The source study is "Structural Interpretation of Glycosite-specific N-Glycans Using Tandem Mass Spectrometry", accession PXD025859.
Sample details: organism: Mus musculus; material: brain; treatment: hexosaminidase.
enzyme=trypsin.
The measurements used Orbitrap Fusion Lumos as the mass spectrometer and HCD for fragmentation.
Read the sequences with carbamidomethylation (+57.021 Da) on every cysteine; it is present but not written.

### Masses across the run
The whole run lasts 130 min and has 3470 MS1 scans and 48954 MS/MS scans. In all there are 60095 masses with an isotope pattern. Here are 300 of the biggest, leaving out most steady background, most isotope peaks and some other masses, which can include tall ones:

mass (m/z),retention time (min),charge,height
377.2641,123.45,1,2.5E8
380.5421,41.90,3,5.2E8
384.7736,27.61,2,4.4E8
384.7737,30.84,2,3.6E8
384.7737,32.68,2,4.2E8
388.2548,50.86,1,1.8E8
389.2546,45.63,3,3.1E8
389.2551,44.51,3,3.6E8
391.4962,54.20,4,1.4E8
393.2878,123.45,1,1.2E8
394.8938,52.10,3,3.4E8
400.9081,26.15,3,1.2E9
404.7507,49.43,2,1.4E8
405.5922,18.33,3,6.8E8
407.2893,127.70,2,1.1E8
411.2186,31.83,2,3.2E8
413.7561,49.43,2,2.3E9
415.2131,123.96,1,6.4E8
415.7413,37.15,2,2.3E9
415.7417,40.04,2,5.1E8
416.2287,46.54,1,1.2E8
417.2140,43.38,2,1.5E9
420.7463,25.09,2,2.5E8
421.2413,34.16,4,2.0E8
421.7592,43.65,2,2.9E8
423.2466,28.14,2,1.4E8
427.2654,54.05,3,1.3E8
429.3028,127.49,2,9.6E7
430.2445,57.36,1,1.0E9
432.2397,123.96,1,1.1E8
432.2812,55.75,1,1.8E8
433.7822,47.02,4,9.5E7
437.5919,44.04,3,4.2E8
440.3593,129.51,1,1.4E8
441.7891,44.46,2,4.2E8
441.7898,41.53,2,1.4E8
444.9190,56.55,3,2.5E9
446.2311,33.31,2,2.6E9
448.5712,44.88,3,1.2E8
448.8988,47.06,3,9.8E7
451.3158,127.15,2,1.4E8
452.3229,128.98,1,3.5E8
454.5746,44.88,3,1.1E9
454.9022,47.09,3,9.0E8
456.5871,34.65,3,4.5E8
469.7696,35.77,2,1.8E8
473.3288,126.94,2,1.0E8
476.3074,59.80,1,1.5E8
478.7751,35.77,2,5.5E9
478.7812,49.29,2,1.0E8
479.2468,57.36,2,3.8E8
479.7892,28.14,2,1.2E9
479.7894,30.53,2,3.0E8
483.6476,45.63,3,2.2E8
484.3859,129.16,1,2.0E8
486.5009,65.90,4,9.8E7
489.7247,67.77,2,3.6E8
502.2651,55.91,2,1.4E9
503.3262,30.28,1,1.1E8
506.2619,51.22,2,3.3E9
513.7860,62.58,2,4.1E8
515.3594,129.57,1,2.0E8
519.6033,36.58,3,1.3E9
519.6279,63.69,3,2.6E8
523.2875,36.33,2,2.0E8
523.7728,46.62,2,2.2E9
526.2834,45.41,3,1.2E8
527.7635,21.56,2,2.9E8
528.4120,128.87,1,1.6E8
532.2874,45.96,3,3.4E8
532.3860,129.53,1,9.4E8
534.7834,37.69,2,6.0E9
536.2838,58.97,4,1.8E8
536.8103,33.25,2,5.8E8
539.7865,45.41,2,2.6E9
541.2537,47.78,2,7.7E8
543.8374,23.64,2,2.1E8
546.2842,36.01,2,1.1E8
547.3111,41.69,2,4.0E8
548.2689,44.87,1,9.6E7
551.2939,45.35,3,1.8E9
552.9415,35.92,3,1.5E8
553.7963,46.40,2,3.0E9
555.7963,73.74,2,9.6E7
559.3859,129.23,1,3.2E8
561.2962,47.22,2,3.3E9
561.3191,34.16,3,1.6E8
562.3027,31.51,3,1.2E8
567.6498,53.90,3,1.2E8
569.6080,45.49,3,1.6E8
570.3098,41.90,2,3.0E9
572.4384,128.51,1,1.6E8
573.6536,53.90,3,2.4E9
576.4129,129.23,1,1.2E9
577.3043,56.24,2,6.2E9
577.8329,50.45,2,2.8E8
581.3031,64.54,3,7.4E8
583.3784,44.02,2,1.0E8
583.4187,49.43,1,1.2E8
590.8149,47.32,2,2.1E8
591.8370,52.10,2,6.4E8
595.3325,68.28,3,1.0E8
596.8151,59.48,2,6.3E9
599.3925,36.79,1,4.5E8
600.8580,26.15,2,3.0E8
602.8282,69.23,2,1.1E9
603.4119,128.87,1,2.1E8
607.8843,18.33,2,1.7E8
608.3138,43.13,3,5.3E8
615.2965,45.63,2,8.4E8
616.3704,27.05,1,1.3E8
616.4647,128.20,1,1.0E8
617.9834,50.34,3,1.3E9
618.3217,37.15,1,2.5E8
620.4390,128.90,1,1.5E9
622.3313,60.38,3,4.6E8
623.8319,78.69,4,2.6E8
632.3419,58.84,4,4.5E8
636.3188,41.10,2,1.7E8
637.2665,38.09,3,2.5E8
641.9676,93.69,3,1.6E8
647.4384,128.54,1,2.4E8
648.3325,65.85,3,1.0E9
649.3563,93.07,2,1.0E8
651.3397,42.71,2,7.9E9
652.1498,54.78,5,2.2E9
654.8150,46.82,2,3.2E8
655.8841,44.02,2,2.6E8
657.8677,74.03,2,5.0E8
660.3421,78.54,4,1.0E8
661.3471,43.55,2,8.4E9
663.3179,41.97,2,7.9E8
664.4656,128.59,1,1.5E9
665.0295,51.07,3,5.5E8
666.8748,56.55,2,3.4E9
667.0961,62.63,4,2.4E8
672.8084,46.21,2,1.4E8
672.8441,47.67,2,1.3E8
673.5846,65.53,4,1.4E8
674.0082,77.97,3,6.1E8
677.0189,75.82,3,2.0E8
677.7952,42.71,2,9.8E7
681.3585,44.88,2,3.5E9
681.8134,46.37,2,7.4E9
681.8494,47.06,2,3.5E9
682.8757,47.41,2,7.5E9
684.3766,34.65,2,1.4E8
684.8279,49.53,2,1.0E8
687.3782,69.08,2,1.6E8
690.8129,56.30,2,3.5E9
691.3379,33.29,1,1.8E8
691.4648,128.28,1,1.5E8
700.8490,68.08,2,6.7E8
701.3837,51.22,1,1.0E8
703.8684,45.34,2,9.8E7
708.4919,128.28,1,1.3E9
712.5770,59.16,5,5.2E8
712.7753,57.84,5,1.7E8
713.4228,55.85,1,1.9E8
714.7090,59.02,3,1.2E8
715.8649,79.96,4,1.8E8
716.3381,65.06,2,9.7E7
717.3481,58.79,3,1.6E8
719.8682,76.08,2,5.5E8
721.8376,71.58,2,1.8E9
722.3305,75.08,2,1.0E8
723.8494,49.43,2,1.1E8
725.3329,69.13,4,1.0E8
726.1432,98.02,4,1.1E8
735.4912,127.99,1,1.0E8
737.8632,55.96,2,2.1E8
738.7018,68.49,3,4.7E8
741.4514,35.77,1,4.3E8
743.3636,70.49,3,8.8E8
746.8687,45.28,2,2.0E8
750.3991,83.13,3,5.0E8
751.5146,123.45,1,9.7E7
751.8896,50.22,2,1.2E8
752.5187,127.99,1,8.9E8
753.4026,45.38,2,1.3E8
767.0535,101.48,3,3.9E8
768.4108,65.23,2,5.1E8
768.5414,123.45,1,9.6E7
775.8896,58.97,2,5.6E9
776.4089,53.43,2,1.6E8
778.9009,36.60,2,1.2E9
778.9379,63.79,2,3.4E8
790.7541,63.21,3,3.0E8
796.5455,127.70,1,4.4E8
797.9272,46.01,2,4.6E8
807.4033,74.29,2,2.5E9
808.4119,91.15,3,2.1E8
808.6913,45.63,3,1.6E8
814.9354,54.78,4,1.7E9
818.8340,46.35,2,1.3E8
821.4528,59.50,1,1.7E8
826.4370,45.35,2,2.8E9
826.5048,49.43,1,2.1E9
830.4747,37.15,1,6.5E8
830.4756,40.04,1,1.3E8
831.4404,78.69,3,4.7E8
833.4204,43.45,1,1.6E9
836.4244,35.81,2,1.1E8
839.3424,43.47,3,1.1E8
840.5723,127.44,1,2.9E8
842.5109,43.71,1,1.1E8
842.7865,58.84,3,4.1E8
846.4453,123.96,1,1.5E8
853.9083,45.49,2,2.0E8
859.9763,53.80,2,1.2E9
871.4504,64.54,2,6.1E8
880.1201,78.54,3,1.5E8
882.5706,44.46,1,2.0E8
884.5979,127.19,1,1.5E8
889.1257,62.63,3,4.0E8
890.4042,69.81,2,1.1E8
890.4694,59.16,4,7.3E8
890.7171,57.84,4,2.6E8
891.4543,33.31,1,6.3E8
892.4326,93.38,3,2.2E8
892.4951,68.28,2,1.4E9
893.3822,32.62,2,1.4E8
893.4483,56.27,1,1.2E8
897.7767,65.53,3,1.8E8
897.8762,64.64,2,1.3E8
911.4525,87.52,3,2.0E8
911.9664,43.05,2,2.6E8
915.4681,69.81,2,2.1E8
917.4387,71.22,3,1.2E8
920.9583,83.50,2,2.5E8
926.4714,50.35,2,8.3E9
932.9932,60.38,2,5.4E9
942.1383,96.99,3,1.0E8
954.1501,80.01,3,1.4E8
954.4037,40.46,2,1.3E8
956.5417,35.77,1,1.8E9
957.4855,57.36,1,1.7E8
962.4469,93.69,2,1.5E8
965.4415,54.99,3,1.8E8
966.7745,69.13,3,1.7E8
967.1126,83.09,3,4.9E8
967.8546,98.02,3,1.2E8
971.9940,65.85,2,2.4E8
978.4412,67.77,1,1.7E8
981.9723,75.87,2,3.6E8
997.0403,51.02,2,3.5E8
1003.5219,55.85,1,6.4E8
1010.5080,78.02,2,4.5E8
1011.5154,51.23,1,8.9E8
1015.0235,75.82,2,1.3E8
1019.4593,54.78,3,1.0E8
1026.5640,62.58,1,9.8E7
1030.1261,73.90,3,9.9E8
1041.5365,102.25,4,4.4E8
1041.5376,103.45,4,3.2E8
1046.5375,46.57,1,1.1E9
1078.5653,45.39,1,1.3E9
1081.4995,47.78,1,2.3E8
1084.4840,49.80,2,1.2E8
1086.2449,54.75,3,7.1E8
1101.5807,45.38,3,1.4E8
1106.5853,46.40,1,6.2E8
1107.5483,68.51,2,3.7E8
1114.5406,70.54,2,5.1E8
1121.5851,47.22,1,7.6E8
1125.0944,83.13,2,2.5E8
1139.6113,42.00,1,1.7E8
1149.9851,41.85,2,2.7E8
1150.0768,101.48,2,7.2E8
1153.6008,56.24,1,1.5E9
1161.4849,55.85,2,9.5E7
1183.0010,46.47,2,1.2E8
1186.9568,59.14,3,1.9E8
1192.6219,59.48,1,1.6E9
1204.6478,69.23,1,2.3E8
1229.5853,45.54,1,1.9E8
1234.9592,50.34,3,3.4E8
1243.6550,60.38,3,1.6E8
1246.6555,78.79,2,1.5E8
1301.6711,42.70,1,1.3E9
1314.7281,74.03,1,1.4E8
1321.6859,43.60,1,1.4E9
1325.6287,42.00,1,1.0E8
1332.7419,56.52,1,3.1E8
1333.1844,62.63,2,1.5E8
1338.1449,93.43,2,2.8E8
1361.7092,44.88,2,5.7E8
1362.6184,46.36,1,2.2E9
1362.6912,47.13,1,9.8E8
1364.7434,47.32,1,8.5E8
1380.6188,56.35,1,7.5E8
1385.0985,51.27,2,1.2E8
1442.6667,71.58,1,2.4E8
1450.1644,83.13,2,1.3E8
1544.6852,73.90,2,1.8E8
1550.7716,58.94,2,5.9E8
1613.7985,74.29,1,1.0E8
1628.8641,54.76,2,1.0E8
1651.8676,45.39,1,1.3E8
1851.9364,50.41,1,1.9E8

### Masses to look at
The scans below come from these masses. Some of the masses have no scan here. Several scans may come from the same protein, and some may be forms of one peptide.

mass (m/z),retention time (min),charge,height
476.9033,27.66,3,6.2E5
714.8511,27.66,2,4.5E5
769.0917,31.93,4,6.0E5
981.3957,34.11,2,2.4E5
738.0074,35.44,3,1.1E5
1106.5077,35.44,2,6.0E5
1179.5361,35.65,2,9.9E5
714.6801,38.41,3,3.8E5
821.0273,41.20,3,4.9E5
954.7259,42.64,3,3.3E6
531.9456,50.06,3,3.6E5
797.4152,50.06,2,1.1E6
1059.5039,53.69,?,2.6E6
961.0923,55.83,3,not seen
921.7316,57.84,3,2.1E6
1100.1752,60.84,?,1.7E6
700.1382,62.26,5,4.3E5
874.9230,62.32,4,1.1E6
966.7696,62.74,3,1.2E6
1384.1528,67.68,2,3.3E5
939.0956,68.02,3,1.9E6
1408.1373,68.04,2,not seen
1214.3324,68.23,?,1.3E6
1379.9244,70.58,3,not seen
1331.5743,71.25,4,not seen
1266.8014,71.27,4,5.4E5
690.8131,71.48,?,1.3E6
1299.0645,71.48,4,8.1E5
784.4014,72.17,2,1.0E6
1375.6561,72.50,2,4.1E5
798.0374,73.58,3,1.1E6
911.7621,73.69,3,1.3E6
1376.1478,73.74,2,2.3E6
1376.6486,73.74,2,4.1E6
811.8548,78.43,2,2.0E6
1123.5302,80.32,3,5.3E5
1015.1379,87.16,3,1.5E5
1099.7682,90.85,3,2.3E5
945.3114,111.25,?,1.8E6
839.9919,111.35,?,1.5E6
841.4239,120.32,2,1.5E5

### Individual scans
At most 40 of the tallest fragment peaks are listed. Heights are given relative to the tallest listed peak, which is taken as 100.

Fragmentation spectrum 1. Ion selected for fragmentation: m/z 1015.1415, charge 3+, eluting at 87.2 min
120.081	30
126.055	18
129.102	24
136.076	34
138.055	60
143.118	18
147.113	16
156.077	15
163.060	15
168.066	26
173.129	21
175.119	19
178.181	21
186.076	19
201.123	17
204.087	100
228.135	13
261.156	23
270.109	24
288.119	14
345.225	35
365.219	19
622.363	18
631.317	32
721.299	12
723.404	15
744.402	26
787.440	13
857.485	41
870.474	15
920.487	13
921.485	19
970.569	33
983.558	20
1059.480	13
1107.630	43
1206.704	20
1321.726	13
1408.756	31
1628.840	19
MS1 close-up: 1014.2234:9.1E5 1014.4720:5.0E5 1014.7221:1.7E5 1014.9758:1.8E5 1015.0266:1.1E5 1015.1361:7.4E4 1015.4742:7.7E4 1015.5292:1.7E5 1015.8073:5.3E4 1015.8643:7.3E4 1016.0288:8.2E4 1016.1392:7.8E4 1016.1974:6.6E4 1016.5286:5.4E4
Putative peptide: ECISIHVGQAGVQIGNACWELYCLEH
P(correct): 0.35
From: Tubulin alpha-1A chain (Tuba1a, P68369) (or a close relative), if the peptide is right
Marked peaks: y1 (156.077), y5 (721.299), imm. Y (136.076)

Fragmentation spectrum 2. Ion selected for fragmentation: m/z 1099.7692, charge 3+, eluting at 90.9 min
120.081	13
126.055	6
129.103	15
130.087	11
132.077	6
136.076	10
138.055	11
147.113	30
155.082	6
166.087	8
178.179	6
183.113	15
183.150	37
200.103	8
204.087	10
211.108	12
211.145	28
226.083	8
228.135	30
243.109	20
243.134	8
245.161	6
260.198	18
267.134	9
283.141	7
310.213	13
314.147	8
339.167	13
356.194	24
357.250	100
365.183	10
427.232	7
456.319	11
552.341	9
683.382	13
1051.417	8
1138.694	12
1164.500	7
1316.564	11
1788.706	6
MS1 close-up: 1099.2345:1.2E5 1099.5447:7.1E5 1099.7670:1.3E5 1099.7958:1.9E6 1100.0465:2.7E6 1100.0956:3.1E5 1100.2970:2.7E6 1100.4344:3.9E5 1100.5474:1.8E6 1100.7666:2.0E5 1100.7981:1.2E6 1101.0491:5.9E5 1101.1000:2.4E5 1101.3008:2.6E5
Putative peptide: SEERPYCEICEMFGHWATNCNDDETF
P(correct): 0.60
From: CAP-Gly domain-containing linker protein 1 (Clip1, Q922J3), if the peptide is right
Marked peaks: y1 (166.087), y2 (267.134), b8 (1051.417), b9 (1164.500), b14 (1788.706), imm. F (120.081), imm. Y (136.076)
Probable second peptide in the scan: LNQATVTSNRPGLFYGQCSEICGSNHSFMPIVLEMVPLK [z=4] - y1 (147.113), b2 (228.135), y2 (260.198), b3 (356.194), y3 (357.250), b4 (427.232), y4 (456.319), y10 (1138.694)

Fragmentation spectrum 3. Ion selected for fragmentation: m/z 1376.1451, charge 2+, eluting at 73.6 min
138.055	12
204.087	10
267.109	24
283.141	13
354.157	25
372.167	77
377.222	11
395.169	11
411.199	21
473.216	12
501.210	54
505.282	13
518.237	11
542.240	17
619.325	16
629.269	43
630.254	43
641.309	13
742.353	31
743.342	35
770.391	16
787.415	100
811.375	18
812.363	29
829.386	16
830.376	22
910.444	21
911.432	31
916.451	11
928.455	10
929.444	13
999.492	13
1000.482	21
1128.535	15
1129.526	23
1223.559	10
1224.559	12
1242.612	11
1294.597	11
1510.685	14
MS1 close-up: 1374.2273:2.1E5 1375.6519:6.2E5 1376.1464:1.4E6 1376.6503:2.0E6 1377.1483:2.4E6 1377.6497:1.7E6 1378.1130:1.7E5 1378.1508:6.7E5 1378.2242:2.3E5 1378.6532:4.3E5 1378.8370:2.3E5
Putative peptide: AYHEQLSVAEITN(+0.98)ACFEPANQMVK
P(correct): 0.90
From: Tubulin alpha-1A chain (Tuba1a, P68369) (or a close relative)
Marked peaks: y3 (377.222), y4 (505.282), y5 (619.325), y7 (787.415), y8 (916.451), y10 (1223.559), y11 (1294.597), b3 (372.167), b4 (501.210), b5 (629.269), b6 (742.353), b7 (829.386), b8 (928.455), b9 (999.492), b10 (1128.535), y7-NH3 (770.391), b3-H2O (354.157), b7-H2O (811.375), b8-H2O (910.444), b8-NH3 (911.432), a4 (473.216), internal HE (267.109), internal PAN (283.141), internal HEQ (395.169), internal PANQ (411.199), internal PANQM (542.240), internal PANQMV (641.309), y10 iso1 (1224.559)

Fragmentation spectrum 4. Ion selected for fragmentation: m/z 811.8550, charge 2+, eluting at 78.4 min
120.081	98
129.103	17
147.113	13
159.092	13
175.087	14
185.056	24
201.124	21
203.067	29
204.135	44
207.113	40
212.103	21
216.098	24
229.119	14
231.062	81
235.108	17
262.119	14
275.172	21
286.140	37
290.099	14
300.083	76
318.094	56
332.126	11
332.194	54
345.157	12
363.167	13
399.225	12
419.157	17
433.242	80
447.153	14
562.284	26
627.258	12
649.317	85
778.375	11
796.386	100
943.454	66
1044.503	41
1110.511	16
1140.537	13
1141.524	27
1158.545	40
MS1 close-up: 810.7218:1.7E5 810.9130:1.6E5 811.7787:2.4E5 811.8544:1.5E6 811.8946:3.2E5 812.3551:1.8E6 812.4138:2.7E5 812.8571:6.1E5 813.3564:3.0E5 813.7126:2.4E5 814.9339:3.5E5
Putative peptide: DDSFNTFFSETGAGK
P(correct): 0.99
From: Tubulin alpha-1A chain (Tuba1a, P68369) (or a close relative)
Marked peaks: y1 (147.113), y2 (204.135), y3 (275.172), y4 (332.194), y5 (433.242), y6 (562.284), y7 (649.317), y8 (796.386), y9 (943.454), y10 (1044.503), y11 (1158.545), b2 (231.062), b3 (318.094), y1-H2O (129.103), y8-H2O (778.375), y11-H2O (1140.537), y11-NH3 (1141.524), b3-H2O (300.083), b4-H2O (447.153), a2 (203.067), a3 (290.099), internal SF-CO (207.113), internal NT (216.098), internal SF (235.108), internal FN (262.119), internal FNT-H2O (345.157), internal FNT (363.167), imm. F (120.081)

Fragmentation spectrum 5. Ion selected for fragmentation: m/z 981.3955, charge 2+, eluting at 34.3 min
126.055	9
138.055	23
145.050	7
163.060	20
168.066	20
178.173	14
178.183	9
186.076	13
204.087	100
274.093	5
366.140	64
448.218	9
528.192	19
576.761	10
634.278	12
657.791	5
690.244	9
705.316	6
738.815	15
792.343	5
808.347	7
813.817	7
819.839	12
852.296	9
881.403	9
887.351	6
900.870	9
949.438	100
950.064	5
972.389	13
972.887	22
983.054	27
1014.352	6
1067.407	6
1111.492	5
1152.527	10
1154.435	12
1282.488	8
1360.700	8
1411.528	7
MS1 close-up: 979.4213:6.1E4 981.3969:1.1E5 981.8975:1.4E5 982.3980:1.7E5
Putative peptide: TSFSQEQSCDSAGEGSER
P(correct): 0.99
From: Rho GTPase-activating protein 12 (Arhgap12, Q8C0D4)
Marked peaks: y4 (448.218), y6 (634.278), y7 (705.316), y8 (792.343), y10 (1067.407), y11 (1154.435), y12 (1282.488), y13 (1411.528), y15^2 (813.817), y16^2 (887.351), b7 (808.347), parent-H2O^2 (972.389), parent-NH3^2 (972.887)

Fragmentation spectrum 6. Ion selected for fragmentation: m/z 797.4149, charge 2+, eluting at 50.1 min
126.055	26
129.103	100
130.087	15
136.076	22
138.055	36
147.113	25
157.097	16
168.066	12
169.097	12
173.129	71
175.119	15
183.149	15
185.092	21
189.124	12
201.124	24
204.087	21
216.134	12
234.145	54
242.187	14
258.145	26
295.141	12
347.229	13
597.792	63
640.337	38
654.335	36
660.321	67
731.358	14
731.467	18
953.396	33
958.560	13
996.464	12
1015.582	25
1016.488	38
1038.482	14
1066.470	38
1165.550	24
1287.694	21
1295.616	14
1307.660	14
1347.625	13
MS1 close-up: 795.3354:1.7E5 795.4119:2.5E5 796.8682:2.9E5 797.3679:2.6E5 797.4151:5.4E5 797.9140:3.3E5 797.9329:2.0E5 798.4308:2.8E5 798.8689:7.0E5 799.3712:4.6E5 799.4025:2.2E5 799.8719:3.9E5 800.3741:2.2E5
Putative peptide: SLGGGTDSGMGTLLISK
P(correct): 0.90
From: Tubulin beta chain (LOC533307, A0ABI0NQK9, Bos taurus)
Marked peaks: y1 (147.113), y2 (234.145), y3 (347.229), y7 (731.467), y13^2 (640.337), b2 (201.124), b3 (258.145), y1-H2O (129.103), y1-NH3 (130.087), y2-H2O (216.134), a2 (173.129)

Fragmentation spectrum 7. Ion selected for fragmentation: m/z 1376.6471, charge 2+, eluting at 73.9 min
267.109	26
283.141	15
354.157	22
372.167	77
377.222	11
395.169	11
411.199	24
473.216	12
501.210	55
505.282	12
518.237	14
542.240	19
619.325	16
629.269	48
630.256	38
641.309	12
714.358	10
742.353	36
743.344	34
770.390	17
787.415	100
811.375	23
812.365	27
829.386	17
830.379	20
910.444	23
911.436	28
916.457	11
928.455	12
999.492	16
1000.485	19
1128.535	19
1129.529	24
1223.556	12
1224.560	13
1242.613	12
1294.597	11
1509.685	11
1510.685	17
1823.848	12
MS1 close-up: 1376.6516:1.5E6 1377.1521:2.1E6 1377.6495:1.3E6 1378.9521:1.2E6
Putative peptide: AYHEQLSVAEITN(+0.98)ACFEPANQMVK at M+1
P(correct): 0.90
From: Tubulin alpha-1A chain (Tuba1a, P68369) (or a close relative)
Marked peaks: y3 (377.222), y4 (505.282), y5 (619.325), y7 (787.415), y8 (916.457), y10 (1223.556), y11 (1294.597), y16 (1823.848), b3 (372.167), b4 (501.210), b5 (629.269), b6 (742.353), b7 (829.386), b8 (928.455), b9 (999.492), b10 (1128.535), y7-NH3 (770.390), b3-H2O (354.157), b7-H2O (811.375), b8-H2O (910.444), b8-NH3 (911.436), a4 (473.216), a6 (714.358), internal HE (267.109), internal PAN (283.141), internal HEQ (395.169), internal PANQ (411.199), internal PANQM (542.240), internal PANQMV (641.309), b10 iso1 (1129.529), y10 iso1 (1224.560)

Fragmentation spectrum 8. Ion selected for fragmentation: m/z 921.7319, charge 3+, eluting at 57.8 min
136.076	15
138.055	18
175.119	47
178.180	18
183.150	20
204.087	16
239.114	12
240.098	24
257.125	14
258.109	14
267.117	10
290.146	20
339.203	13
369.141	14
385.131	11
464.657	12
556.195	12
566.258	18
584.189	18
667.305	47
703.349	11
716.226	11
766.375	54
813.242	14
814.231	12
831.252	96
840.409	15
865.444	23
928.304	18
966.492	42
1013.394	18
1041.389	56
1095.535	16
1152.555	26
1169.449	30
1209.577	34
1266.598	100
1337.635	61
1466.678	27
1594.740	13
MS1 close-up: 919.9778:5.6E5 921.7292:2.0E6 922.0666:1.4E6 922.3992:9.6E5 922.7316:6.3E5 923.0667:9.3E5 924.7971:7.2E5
Putative peptide: SCHGNCDPIQQEAGGGETVVTFEDR
P(correct): 0.99
From: Voltage-dependent R-type calcium channel subunit alpha-1E (Cacna1e, Q61290)
Marked peaks: y1 (175.119), y2 (290.146), y4 (566.258), y5 (667.305), y6 (766.375), y7 (865.444), y8 (966.492), y9 (1095.535), y10 (1152.555), y11 (1209.577), y12 (1266.598), y13 (1337.635), y14 (1466.678), y15 (1594.740), b3 (385.131), b5 (556.195), b6 (716.226), b7 (831.252), b8 (928.304), b8^2 (464.657), b9 (1041.389), b10 (1169.449), b7-H2O (813.242), b7-NH3 (814.231), a9 (1013.394), internal QE-H2O (240.098), internal QQ (257.125), internal QE (258.109), internal PIQ (339.203)

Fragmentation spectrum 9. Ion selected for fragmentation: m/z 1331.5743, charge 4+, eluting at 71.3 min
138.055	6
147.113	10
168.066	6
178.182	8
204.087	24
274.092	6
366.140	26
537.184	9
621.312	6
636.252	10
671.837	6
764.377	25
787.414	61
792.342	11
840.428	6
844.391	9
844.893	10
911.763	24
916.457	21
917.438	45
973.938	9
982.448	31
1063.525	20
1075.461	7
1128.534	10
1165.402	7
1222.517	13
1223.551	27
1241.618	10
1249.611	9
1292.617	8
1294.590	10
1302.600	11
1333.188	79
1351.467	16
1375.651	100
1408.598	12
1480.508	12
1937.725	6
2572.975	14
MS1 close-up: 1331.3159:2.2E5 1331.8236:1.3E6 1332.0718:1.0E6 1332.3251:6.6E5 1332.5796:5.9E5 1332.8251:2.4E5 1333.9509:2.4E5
Putative peptide: no confident match

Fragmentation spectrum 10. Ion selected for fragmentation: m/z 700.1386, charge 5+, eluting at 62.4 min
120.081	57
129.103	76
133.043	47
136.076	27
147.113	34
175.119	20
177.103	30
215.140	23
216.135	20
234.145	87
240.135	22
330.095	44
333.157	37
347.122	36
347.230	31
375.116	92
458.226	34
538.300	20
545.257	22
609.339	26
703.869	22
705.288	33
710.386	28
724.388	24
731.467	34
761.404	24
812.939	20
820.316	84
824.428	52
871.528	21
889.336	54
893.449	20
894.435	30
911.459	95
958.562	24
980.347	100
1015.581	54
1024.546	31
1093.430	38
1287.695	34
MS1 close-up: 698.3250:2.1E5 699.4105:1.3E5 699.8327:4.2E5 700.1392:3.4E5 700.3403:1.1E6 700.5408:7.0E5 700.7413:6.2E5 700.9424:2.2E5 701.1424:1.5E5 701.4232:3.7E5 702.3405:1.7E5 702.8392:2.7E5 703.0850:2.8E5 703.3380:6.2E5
Compared with scan 6, this peptide measures about 1902.84 Da heavier. Shared peaks include scan 6's y1, y2, y3 and y7.
Putative peptide: KEAKSCDCLQGFQLTHSLGGGTDSGMGTLLISK
P(correct): 0.60
From: Tubulin beta chain (LOC533307, A0ABI0NQK9, Bos taurus), if the peptide is right
Marked peaks: y1 (147.113), y2 (234.145), y3 (347.230), y7 (731.467), y26^3 (893.449), y1-H2O (129.103), y2-H2O (216.135), b2-H2O (240.135), imm. F (120.081), imm. C(cam) (133.043)

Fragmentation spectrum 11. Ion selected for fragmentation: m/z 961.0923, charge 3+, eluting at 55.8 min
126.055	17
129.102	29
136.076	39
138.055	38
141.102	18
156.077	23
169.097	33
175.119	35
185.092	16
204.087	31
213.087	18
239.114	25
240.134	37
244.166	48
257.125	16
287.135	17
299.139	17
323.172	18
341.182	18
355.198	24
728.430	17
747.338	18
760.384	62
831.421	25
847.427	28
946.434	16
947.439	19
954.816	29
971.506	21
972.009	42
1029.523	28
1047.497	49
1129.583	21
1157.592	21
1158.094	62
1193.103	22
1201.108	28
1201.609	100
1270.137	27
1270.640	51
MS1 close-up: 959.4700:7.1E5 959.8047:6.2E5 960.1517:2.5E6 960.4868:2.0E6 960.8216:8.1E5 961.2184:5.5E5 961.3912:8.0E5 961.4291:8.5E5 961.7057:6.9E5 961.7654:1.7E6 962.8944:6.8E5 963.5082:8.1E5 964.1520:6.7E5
Putative peptide: ATNLAGETESVSDCADNVSEAPATSEQK
P(correct): 0.60
From: Lipopolysaccharide-responsive and beige-like anchor protein (Lrba, Q9ESE1), if the peptide is right
Marked peaks: y7 (760.384), y8 (831.421), y10 (1047.497), b3 (287.135), y1-H2O (129.102)

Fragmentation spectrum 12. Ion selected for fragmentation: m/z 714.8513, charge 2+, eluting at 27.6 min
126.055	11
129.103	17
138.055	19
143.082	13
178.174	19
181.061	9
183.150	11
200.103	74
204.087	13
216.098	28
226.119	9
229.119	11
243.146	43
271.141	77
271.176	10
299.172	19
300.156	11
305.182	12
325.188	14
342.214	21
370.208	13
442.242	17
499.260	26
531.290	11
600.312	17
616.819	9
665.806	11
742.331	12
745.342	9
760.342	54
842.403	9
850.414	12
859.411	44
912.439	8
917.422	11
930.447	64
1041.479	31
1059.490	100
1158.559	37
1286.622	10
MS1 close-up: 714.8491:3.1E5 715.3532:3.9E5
Putative peptide: AAGAVEAVCTGHTGK
P(correct): 0.99
From: Serine/threonine-protein phosphatase 6 regulatory subunit 2 (Ppp6r2, Q8R3Q2)
Marked peaks: y3 (305.182), y4 (442.242), y6 (600.312), y7 (760.342), y8 (859.411), y10 (1059.490), y11 (1158.559), y13 (1286.622), b2 (143.082), b3 (200.103), b4 (271.141), b5 (370.208), y1-H2O (129.103), y7-H2O (742.331), y10-H2O (1041.479), a4 (243.146), a5 (342.214), internal VE (229.119), internal AGAV (299.172), internal AVE (300.156)

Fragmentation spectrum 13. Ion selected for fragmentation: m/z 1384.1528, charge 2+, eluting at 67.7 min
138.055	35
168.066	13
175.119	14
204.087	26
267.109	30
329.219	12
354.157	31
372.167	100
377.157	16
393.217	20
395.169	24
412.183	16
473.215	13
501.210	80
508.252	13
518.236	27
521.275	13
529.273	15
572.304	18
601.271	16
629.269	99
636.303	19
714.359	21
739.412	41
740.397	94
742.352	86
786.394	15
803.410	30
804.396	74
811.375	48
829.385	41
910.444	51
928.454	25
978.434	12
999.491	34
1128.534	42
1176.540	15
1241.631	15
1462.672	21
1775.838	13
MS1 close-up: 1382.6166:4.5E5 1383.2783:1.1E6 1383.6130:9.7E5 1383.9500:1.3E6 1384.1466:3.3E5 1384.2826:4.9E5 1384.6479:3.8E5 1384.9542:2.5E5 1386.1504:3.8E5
Relative to scan 3, the neutral mass is about 16.02 Da heavier. Recurring here: that scan's b3, b4, b5, b6, b7, b8, b9 and b10.
Putative peptide: AYHEQLSVAEITNACFEPAN(+0.98)QM(+15.99)VK
P(correct): 0.90
Close rivals: AYHEQLSVAEITNACFEPANQM(+15.99)VK at M+1 [0.05]
From: Tubulin alpha-1A chain (Tuba1a, P68369) (or a close relative)
Marked peaks (top candidate): y3 (393.217), y4 (521.275), y5 (636.303), y7 (804.396), b3 (372.167), b4 (501.210), b5 (629.269), b6 (742.352), b7 (829.385), b8 (928.454), b9 (999.491), b10 (1128.534), y3-CH4SO (329.219), y5-CH4SO (572.304), y7-CH4SO (740.397), y10-CH4SO (1176.540), y13-CH4SO (1462.672), y16-CH4SO (1775.838), b3-H2O (354.157), b7-H2O (811.375), b8-H2O (910.444), a4 (473.215), a5 (601.271), a6 (714.359), internal HE (267.109), internal HEQ-H2O (377.157), internal HEQ (395.169), internal PAN(+0.98)Q (412.183), internal HEQL (508.252)

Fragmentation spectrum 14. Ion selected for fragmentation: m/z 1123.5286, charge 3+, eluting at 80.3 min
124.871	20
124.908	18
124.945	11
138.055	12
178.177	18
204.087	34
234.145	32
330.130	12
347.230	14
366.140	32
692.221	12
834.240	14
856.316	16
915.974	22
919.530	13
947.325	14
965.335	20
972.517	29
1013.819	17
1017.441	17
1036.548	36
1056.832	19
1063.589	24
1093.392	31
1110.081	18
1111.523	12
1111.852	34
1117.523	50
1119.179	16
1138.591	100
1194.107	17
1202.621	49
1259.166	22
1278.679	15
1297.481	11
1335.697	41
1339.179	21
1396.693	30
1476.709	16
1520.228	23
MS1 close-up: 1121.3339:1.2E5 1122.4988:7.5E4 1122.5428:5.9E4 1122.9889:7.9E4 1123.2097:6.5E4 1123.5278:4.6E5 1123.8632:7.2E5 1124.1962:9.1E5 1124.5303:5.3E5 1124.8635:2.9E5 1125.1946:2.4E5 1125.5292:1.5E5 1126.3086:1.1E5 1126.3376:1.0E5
Putative peptide: EAKSCDCLQGFQLTHSLGGGTDSGMGTLLISK
P(correct): 0.60
From: Tubulin beta chain (LOC533307, A0ABI0NQK9, Bos taurus), if the peptide is right
Marked peaks: y2 (234.145), y3 (347.230), y9 (919.530), y24-H2O^2 (1194.107), parent-H2O^3 (1117.523)

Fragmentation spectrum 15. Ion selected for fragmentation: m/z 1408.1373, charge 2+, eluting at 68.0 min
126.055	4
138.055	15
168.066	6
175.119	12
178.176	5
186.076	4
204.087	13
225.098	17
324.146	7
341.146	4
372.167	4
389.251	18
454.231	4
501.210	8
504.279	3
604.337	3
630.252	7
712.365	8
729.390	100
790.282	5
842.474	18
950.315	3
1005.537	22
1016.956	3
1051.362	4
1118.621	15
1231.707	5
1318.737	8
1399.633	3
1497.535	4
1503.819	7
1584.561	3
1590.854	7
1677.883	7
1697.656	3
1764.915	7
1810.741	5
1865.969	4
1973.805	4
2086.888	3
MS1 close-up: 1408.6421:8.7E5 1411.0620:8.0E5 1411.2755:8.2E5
Putative peptide: HSFEECCTSSSGQSIIYIPQDITR
P(correct): 0.99
From: Inositol polyphosphate-4-phosphatase type I A (Inpp4a, Q9EPW0)
Marked peaks: y1 (175.119), y3 (389.251), y4 (504.279), y6 (729.390), y7 (842.474), y8 (1005.537), y9 (1118.621), y10 (1231.707), y11 (1318.737), y13 (1503.819), y14 (1590.854), y15 (1677.883), y16 (1764.915), y17 (1865.969), b2 (225.098), b3 (372.167), b4 (501.210), b5 (630.252), b6 (790.282), b7 (950.315), b8 (1051.362), b13 (1497.535), b14 (1584.561), b15 (1697.656), b16 (1810.741), b17 (1973.805), b18 (2086.888), y6-NH3 (712.365), parent-NH3^2 (1399.633), internal PQD (341.146), internal IPQD (454.231)

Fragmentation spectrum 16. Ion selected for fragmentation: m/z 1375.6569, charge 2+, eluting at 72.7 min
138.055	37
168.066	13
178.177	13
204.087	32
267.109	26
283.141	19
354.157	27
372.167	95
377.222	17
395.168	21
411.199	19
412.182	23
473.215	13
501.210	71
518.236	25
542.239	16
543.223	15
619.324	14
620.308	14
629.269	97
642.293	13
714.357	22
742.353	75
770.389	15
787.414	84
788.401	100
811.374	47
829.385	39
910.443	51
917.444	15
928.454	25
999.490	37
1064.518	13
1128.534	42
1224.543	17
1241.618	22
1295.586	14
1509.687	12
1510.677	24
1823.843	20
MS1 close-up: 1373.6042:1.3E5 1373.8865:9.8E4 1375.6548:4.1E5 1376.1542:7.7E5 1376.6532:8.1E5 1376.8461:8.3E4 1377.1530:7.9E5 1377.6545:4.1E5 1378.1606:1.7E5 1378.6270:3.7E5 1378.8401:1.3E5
Against scan 3, the neutral mass is about 0.98 Da lighter. Recurring here: scan 3's b6, b7, b8, b9, b10, y3, y5 and y7.
Putative peptide: AYHEQLSVAEITNACFEPANQMVK
P(correct): 0.99
From: Tubulin alpha-1A chain (Tuba1a, P68369) (or a close relative)
Marked peaks: y3 (377.222), y5 (619.324), y7 (787.414), y13 (1509.687), b3 (372.167), b4 (501.210), b5 (629.269), b6 (742.353), b7 (829.385), b8 (928.454), b9 (999.490), b10 (1128.534), b11 (1241.618), y7-NH3 (770.389), b3-H2O (354.157), b7-H2O (811.374), b8-H2O (910.443), a4 (473.215), a6 (714.357), internal HE (267.109), internal PAN (283.141), internal HEQ (395.168), internal PANQ (411.199), internal EPAN (412.182), internal PANQM (542.239)

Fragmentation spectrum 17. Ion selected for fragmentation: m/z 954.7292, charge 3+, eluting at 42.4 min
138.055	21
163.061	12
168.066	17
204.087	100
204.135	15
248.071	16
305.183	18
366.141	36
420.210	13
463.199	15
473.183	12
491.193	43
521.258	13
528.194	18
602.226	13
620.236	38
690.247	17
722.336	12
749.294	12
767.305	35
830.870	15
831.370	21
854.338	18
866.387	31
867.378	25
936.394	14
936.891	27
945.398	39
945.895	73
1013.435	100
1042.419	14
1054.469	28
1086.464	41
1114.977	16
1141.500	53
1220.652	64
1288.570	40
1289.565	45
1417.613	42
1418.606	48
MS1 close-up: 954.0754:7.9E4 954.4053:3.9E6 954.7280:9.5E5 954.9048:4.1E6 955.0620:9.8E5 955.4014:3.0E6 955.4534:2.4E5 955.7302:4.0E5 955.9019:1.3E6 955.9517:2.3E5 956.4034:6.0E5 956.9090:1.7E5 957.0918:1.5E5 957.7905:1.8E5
Putative peptide: QQTCTDNTGDSDDSASGTEDISDDLSK
P(correct): 0.20
Close rivals: VEMMSEAALN(+0.98)GNGEDLNSYDSDDQEK [0.15]; VEMMSEAALNGN(+0.98)GEDLNSYDSDDQEK [0.10]
Marked peaks (top candidate): b5-NH3 (602.226)

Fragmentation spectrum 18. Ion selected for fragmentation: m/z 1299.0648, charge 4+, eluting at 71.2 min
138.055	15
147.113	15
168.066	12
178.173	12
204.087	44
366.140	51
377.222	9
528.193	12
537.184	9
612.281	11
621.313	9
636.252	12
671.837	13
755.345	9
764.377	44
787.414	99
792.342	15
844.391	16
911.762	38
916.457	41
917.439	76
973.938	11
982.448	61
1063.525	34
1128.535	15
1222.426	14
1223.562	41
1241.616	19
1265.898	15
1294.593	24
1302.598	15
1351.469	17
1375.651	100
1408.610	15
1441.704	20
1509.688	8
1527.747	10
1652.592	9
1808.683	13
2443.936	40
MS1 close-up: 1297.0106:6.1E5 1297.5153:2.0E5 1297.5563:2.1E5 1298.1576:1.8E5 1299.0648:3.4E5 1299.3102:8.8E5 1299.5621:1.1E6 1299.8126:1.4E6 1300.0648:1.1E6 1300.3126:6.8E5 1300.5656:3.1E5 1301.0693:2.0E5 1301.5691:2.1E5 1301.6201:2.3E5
Putative peptide: none found

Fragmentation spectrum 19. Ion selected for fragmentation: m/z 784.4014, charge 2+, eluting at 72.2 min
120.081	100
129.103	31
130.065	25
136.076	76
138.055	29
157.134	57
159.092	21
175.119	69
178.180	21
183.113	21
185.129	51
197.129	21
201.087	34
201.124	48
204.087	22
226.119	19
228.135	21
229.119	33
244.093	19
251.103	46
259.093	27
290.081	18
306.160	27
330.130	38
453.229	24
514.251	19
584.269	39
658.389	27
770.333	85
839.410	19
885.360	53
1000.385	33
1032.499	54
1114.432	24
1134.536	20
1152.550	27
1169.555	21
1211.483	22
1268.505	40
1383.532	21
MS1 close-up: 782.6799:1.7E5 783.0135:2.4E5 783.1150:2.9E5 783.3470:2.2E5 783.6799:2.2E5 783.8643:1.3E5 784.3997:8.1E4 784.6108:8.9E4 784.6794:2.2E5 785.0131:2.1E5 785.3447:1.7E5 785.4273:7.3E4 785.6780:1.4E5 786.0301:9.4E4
Putative peptide: ECISIHVGQAGVQIG
P(correct): 0.40
From: Tubulin alpha-1A chain (Tuba1a, P68369) (or a close relative), if the peptide is right
Marked peaks: b2 (290.081), b7 (839.410), b11 (1152.550), b11-H2O (1134.536)

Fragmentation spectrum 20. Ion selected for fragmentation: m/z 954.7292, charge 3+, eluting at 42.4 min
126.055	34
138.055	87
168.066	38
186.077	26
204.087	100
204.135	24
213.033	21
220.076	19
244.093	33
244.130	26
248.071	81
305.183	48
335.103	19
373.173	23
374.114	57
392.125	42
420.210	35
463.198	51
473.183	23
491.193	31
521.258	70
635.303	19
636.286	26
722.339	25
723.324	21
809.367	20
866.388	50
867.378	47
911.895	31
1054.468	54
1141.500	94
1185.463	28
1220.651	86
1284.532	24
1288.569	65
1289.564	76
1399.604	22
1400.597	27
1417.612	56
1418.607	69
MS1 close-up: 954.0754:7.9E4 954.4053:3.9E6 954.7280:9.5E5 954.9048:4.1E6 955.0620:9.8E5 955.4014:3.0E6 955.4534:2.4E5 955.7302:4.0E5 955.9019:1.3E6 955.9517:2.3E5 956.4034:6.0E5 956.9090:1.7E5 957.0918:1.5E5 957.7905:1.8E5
Putative peptide: unknown

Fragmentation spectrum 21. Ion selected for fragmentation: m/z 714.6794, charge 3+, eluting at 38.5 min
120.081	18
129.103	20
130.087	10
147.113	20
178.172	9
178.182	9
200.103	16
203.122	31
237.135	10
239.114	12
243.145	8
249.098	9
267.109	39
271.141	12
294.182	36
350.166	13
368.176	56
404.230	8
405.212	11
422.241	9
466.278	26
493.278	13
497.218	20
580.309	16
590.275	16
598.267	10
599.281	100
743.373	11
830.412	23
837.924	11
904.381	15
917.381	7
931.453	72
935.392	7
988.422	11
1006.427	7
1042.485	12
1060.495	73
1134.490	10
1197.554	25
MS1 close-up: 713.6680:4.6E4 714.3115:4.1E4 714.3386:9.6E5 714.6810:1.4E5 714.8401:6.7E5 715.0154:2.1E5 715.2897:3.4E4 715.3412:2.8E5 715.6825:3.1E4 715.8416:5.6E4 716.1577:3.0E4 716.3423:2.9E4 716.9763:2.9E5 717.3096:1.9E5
Putative peptide: AAGAVEAVCTGHTGKVS(+79.97)PPPR
P(correct): 0.50
From: Serine/threonine-protein phosphatase 6 regulatory subunit 2 (Ppp6r2, Q8R3Q2), if the peptide is right
Marked peaks: y4 (466.278), b3 (200.103), b4 (271.141), y16-H3PO4^2 (837.924), a4 (243.145)

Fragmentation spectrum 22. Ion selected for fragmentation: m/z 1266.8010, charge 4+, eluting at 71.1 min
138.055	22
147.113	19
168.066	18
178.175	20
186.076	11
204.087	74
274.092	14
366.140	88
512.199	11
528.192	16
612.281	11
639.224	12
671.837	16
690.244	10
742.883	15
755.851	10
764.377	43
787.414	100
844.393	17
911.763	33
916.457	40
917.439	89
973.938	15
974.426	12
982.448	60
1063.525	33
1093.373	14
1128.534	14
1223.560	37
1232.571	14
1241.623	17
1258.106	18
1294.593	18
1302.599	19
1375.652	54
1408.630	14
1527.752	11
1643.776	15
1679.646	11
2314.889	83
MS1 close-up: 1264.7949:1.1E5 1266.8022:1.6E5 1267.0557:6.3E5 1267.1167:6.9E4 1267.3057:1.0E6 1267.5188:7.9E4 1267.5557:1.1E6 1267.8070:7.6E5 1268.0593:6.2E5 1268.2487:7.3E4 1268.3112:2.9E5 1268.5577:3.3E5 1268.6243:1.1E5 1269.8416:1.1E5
Putative peptide: no confident match

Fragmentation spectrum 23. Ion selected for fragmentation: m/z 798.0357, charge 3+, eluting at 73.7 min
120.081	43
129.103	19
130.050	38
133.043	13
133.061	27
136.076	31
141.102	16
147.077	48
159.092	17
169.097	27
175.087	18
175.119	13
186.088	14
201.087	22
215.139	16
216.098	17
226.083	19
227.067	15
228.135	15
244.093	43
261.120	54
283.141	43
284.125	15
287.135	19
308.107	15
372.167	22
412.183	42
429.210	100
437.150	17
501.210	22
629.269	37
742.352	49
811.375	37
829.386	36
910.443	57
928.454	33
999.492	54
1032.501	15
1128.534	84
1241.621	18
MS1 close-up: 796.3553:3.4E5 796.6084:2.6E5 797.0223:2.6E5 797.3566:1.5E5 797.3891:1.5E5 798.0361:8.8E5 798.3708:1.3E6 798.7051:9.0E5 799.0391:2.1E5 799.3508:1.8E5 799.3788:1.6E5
Compared with scan 16, this peptide measures about 358.21 Da lighter. Shared peaks include scan 16's b4, b5, b6, b7, b8, b9, b10 and b11. Shifted by that mass: that scan's y7 to 429.210 (y4 here).
Putative peptide: AYHEQLSVAEITNACFEPANQ
P(correct): 0.99
From: Tubulin alpha-1A chain (Tuba1a, P68369) (or a close relative)
Marked peaks: y1 (147.077), y2 (261.120), y4 (429.210), b3 (372.167), b4 (501.210), b5 (629.269), b6 (742.352), b7 (829.386), b8 (928.454), b9 (999.492), b10 (1128.534), b11 (1241.621), y1-NH3 (130.050), y2-NH3 (244.093), y4-NH3 (412.183), b7-H2O (811.375), b8-H2O (910.443), internal PA-CO (141.102), internal PA (169.097), internal NA (186.088), internal AE (201.087), internal IT (215.139), internal TN (216.098), internal PAN (283.141), internal TNA (287.135), internal CF (308.107), internal CFE (437.150), imm. F (120.081), imm. C(cam) (133.043), imm. Y (136.076)

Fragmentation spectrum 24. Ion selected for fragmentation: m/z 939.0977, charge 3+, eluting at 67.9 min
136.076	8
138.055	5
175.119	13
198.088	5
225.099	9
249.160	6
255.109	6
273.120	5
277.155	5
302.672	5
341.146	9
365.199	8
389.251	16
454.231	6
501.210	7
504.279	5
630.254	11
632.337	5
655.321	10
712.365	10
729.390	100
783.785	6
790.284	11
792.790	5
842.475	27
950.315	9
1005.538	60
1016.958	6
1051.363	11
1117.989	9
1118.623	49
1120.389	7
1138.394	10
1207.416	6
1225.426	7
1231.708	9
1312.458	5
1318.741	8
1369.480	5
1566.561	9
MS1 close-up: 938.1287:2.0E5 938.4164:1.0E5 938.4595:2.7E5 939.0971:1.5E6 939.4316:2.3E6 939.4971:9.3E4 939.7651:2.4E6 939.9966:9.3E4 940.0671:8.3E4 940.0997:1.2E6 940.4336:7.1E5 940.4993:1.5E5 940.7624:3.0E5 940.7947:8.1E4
Same neutral mass as scan 15, at another charge and at about the same time. The peaks in common include that scan's y3, y4, y6, y7, y8, y9, y10 and y11.
Putative peptide: HSFEECCTSSSGQSIIYIPQDITR
P(correct): 0.99
From: Inositol polyphosphate-4-phosphatase type I A (Inpp4a, Q9EPW0)
Marked peaks: y1 (175.119), y3 (389.251), y4 (504.279), y5 (632.337), y6 (729.390), y6^2 (365.199), y7 (842.475), y8 (1005.538), y9 (1118.623), y10 (1231.708), y11 (1318.741), b2 (225.099), b4 (501.210), b5 (630.254), b6 (790.284), b7 (950.315), b8 (1051.363), b9 (1138.394), b10 (1225.426), b11 (1312.458), b12 (1369.480), b14^2 (792.790), y6-NH3 (712.365), b9-H2O (1120.389), b10-H2O (1207.416), b14-H2O (1566.561), b14-H2O^2 (783.785), internal IY-CO (249.160), internal SGQ-H2O (255.109), internal SGQ (273.120), internal IY (277.155), internal PQD (341.146), internal IPQD (454.231), imm. Y (136.076)

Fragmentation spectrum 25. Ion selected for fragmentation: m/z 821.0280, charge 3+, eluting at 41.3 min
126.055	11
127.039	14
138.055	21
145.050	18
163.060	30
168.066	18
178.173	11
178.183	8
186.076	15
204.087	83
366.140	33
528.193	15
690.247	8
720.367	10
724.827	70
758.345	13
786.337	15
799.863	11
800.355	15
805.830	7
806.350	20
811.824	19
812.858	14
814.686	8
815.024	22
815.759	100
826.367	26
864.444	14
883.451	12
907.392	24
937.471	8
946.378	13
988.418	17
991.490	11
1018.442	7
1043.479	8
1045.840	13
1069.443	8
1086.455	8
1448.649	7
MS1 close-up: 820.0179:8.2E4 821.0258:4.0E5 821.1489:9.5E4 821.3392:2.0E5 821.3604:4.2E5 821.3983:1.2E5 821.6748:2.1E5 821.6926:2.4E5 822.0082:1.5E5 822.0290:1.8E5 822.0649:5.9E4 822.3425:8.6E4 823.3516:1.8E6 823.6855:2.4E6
Putative peptide: GDDQLELKDDEKEPEEGEDDR
P(correct): 0.60
From: Heterogeneous nuclear ribonucleoproteins C1/C2 (Hnrnpc, Q9Z204), if the peptide is right
Marked peaks: y8 (946.378), b13^2 (758.345), b19^2 (1086.455), parent-H2O^3 (815.024)

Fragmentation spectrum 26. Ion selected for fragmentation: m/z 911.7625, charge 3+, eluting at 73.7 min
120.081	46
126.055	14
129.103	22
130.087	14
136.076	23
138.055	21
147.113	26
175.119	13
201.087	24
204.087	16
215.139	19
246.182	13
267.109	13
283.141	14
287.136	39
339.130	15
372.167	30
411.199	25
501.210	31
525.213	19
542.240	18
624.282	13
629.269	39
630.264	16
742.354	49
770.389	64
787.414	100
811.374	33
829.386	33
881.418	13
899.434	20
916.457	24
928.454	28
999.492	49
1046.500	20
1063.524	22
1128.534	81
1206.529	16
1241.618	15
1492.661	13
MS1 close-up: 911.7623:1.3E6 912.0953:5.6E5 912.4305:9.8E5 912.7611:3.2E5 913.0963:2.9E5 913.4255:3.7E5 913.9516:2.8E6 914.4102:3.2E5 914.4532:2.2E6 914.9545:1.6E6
Putative peptide: unassigned

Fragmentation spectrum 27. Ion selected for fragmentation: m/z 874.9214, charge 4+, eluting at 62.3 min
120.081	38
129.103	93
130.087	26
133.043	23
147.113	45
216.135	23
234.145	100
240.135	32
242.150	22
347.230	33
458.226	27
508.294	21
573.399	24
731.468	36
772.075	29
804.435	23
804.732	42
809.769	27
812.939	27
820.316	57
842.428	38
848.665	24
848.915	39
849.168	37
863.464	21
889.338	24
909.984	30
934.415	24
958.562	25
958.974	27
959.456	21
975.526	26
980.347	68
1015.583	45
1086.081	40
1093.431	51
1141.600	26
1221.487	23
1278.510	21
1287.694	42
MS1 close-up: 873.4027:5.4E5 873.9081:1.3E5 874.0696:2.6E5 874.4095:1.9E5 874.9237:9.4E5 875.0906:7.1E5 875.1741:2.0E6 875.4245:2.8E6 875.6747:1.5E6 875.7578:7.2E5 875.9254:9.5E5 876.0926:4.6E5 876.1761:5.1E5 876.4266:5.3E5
Against scan 6, the neutral mass is about 1902.84 Da heavier. The peaks in common include that scan's y1, y2, y3 and y7.
Putative peptide: KEAKSCDCLQGFQLTHSLGGGTDSGMGTLLISK
P(correct): 0.60
From: Tubulin beta chain (LOC533307, A0ABI0NQK9, Bos taurus), if the peptide is right
Marked peaks: y1 (147.113), y2 (234.145), y3 (347.230), y5 (573.399), y7 (731.468), y1-H2O (129.103), y1-NH3 (130.087), y2-H2O (216.135), b2-H2O (240.135), imm. F (120.081), imm. C(cam) (133.043)

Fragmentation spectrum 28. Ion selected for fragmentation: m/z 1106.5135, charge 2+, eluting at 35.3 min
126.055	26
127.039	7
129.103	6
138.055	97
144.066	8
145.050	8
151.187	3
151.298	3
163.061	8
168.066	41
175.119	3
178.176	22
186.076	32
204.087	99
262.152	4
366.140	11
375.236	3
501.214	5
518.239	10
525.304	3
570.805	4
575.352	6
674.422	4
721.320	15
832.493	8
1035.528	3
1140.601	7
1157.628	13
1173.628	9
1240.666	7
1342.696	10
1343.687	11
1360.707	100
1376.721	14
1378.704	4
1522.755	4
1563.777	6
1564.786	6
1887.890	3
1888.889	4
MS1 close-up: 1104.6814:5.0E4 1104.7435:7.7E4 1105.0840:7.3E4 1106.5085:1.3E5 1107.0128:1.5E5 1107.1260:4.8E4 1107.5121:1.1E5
Putative peptide: NPNGTVTVISR with an N-glycan of about 1054 Da, composition not settled
P(correct): 0.90
From: Nectin-1 (Nectin1, Q9JKF6)
Marked peaks: y1 (175.119), y2 (262.152), y3 (375.236), y5 (575.352), y6 (674.422), y8 (832.493), ox HexNAc fragment (138.055), ox HexNAc fragment (144.066), ox HexNAc-2H2O (168.066), ox HexNAc-H2O (186.076), ox HexNAc (204.087), ox HexHexNAc (366.140), Y0 (1157.628), Y1 (1360.707), Y2 (1563.777), Y4 (1887.890), Y2 iso1 (1564.786), Y4 iso1 (1888.889)

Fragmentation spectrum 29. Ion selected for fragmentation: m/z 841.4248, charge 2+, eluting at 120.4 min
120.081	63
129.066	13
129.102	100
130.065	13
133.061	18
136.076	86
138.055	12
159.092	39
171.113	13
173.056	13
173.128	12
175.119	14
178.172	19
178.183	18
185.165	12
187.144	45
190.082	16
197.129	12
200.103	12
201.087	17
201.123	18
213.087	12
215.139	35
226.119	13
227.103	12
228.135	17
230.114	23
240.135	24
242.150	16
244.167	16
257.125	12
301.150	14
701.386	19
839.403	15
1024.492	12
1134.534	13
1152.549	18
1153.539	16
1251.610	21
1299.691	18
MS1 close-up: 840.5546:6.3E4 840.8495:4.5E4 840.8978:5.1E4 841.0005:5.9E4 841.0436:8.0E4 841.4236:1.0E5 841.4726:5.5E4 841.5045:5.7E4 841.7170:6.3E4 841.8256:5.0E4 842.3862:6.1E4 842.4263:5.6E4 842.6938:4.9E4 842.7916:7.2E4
Putative peptide: ECISIHVGQAGVQIGN
P(correct): 0.85
From: Tubulin alpha-1A chain (Tuba1a, P68369) (or a close relative)
Marked peaks: y1 (133.061), y2 (190.082), b7 (839.403), b9 (1024.492), b11 (1152.549), b12 (1251.610), y2-NH3 (173.056), b11-H2O (1134.534)

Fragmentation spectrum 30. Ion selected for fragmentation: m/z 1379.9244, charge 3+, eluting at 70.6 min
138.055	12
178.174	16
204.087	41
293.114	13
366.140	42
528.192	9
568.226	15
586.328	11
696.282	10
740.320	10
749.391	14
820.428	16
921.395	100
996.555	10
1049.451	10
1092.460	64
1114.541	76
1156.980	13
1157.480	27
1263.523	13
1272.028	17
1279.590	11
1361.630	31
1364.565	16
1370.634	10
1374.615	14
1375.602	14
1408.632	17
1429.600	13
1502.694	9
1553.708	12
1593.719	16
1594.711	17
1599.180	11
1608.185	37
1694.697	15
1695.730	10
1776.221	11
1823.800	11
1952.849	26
Putative peptide: LMEVLYASEEHESHTEEHEGEEQVHEQPQQQEEY
P(correct): 0.60
From: Microtubule-associated protein RP/EB family member 2 (MAPRE2, A0A8V0XGU9, Gallus gallus), if the peptide is right
Marked peaks: y4 (568.226), y5 (696.282), y7 (921.395), y8 (1049.451), b5 (586.328), b6 (749.391), b7 (820.428), y2-H2O (293.114), internal PQQQEE (740.320)

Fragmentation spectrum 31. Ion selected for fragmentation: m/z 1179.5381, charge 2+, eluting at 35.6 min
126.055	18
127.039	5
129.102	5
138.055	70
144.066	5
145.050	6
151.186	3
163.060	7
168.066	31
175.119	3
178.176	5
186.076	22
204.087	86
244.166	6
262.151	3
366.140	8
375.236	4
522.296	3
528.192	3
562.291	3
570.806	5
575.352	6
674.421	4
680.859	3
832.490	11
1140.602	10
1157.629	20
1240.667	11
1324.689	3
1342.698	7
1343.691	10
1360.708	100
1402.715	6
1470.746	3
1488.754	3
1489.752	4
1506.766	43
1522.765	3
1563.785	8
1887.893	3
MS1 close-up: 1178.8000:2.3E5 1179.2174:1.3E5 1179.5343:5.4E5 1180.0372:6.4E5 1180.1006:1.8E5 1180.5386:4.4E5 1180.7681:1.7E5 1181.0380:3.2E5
Putative peptide: NPN(+1200.43)GTVTVISR
P(correct): 0.90
From: Nectin-1 (Nectin1, Q9JKF6)
Marked peaks: y1 (175.119), y2 (262.151), y3 (375.236), y5 (575.352), y6 (674.421), y8 (832.490), y10^2 (522.296), ox HexNAc fragment (138.055), ox HexNAc fragment (144.066), ox HexNAc-2H2O (168.066), ox HexNAc-H2O (186.076), ox HexNAc (204.087), ox HexHexNAc (366.140), ox Hex2HexNAc (528.192), Y1^2 (680.859), Y0 (1157.629), Y1 (1360.708), Y1+Fuc (1506.766), Y2 (1563.785), Y4 (1887.893)

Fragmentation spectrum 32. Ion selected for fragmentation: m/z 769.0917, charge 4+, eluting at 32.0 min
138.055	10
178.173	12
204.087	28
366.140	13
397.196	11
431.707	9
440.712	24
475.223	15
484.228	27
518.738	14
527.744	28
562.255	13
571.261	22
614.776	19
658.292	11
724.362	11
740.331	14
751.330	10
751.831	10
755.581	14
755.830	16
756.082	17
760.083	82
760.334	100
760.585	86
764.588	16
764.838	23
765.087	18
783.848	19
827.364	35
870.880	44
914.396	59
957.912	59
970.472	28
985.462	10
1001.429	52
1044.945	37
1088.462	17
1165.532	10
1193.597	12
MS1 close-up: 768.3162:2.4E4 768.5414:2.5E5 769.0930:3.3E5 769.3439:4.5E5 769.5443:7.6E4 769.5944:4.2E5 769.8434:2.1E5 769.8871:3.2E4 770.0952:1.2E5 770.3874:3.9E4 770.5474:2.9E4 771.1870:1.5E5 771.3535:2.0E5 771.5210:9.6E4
Putative peptide: unassigned

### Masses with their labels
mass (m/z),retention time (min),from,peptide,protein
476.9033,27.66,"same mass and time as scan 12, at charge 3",AAGAVEAVCTGHTGK,Ppp6r2
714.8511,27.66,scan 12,AAGAVEAVCTGHTGK,Ppp6r2
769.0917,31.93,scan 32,no label,-
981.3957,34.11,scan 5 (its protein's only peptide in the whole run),TSFSQEQSCDSAGEGSER,Arhgap12 (rests on one peptide)
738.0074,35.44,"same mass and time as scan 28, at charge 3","NPNGTVTVISR, glycosylated (about 1054 Da of glycan, composition uncertain)",Nectin1
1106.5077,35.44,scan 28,"NPNGTVTVISR, glycosylated (about 1054 Da of glycan, composition uncertain)",Nectin1
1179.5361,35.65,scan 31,NPN(+1200.43)GTVTVISR,Nectin1
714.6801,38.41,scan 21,AAGAVEAVCTGHTGKVS(+79.97)PPPR (only a guess),"Ppp6r2, if the peptide is right"
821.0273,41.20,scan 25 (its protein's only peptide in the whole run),GDDQLELKDDEKEPEEGEDDR (uncertain),"Hnrnpc, if the peptide is right (rests on one peptide)"
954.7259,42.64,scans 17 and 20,QQTCTDNTGDSDDSASGTEDISDDLSK (only a guess),-
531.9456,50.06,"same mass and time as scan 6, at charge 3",SLGGGTDSGMGTLLISK,Tubulin beta chain (A0ABI0NQK9)
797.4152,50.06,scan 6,SLGGGTDSGMGTLLISK,Tubulin beta chain (A0ABI0NQK9)
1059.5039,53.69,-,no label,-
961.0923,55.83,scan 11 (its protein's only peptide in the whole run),ATNLAGETESVSDCADNVSEAPATSEQK (uncertain),"Lrba, if the peptide is right (rests on one peptide)"
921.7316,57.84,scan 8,SCHGNCDPIQQEAGGGETVVTFEDR,Cacna1e
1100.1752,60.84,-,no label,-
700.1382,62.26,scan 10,KEAKSCDCLQGFQLTHSLGGGTDSGMGTLLISK (uncertain),"Tubulin beta chain (A0ABI0NQK9), if the peptide is right"
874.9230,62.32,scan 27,KEAKSCDCLQGFQLTHSLGGGTDSGMGTLLISK (uncertain),"Tubulin beta chain (A0ABI0NQK9), if the peptide is right"
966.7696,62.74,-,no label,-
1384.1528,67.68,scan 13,AYHEQLSVAEITNACFEPAN(+0.98)QM(+15.99)VK,Tuba1a (or a close relative)
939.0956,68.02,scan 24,HSFEECCTSSSGQSIIYIPQDITR,Inpp4a
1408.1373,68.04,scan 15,HSFEECCTSSSGQSIIYIPQDITR,Inpp4a
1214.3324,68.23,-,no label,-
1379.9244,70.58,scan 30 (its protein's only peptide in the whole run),LMEVLYASEEHESHTEEHEGEEQVHEQPQQQEEY (uncertain),"MAPRE2, if the peptide is right (rests on one peptide)"
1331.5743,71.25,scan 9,no label,-
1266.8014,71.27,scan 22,no label,-
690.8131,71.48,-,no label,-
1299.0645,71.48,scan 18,no label,-
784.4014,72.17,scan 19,ECISIHVGQAGVQIG (only a guess),"Tuba1a (or a close relative), if the peptide is right"
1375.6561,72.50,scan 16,AYHEQLSVAEITNACFEPANQMVK,Tuba1a (or a close relative)
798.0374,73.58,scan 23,AYHEQLSVAEITNACFEPANQ,Tuba1a (or a close relative)
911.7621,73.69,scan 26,no label,-
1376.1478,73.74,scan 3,AYHEQLSVAEITN(+0.98)ACFEPANQMVK,Tuba1a (or a close relative)
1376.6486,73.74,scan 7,AYHEQLSVAEITN(+0.98)ACFEPANQMVK at M+1,Tuba1a (or a close relative)
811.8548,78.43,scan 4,DDSFNTFFSETGAGK,Tuba1a (or a close relative)
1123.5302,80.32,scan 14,EAKSCDCLQGFQLTHSLGGGTDSGMGTLLISK (uncertain),"Tubulin beta chain (A0ABI0NQK9), if the peptide is right"
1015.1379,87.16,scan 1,ECISIHVGQAGVQIGNACWELYCLEH (only a guess),"Tuba1a (or a close relative), if the peptide is right"
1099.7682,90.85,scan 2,SEERPYCEICEMFGHWATNCNDDETF (uncertain),"Clip1, if the peptide is right"
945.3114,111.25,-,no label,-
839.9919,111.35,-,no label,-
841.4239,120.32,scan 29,ECISIHVGQAGVQIGN,Tuba1a (or a close relative)

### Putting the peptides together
- Scans 3, 4, 7, 13, 16, 23 and 29: 4 peptides of Tubulin alpha-1A chain (Tuba1a, P68369). These scans cover residues 3-18, 46-60 and 281-304 of its 451 residues. Each could also come from a close relative. Scans 1 and 19 may belong here too.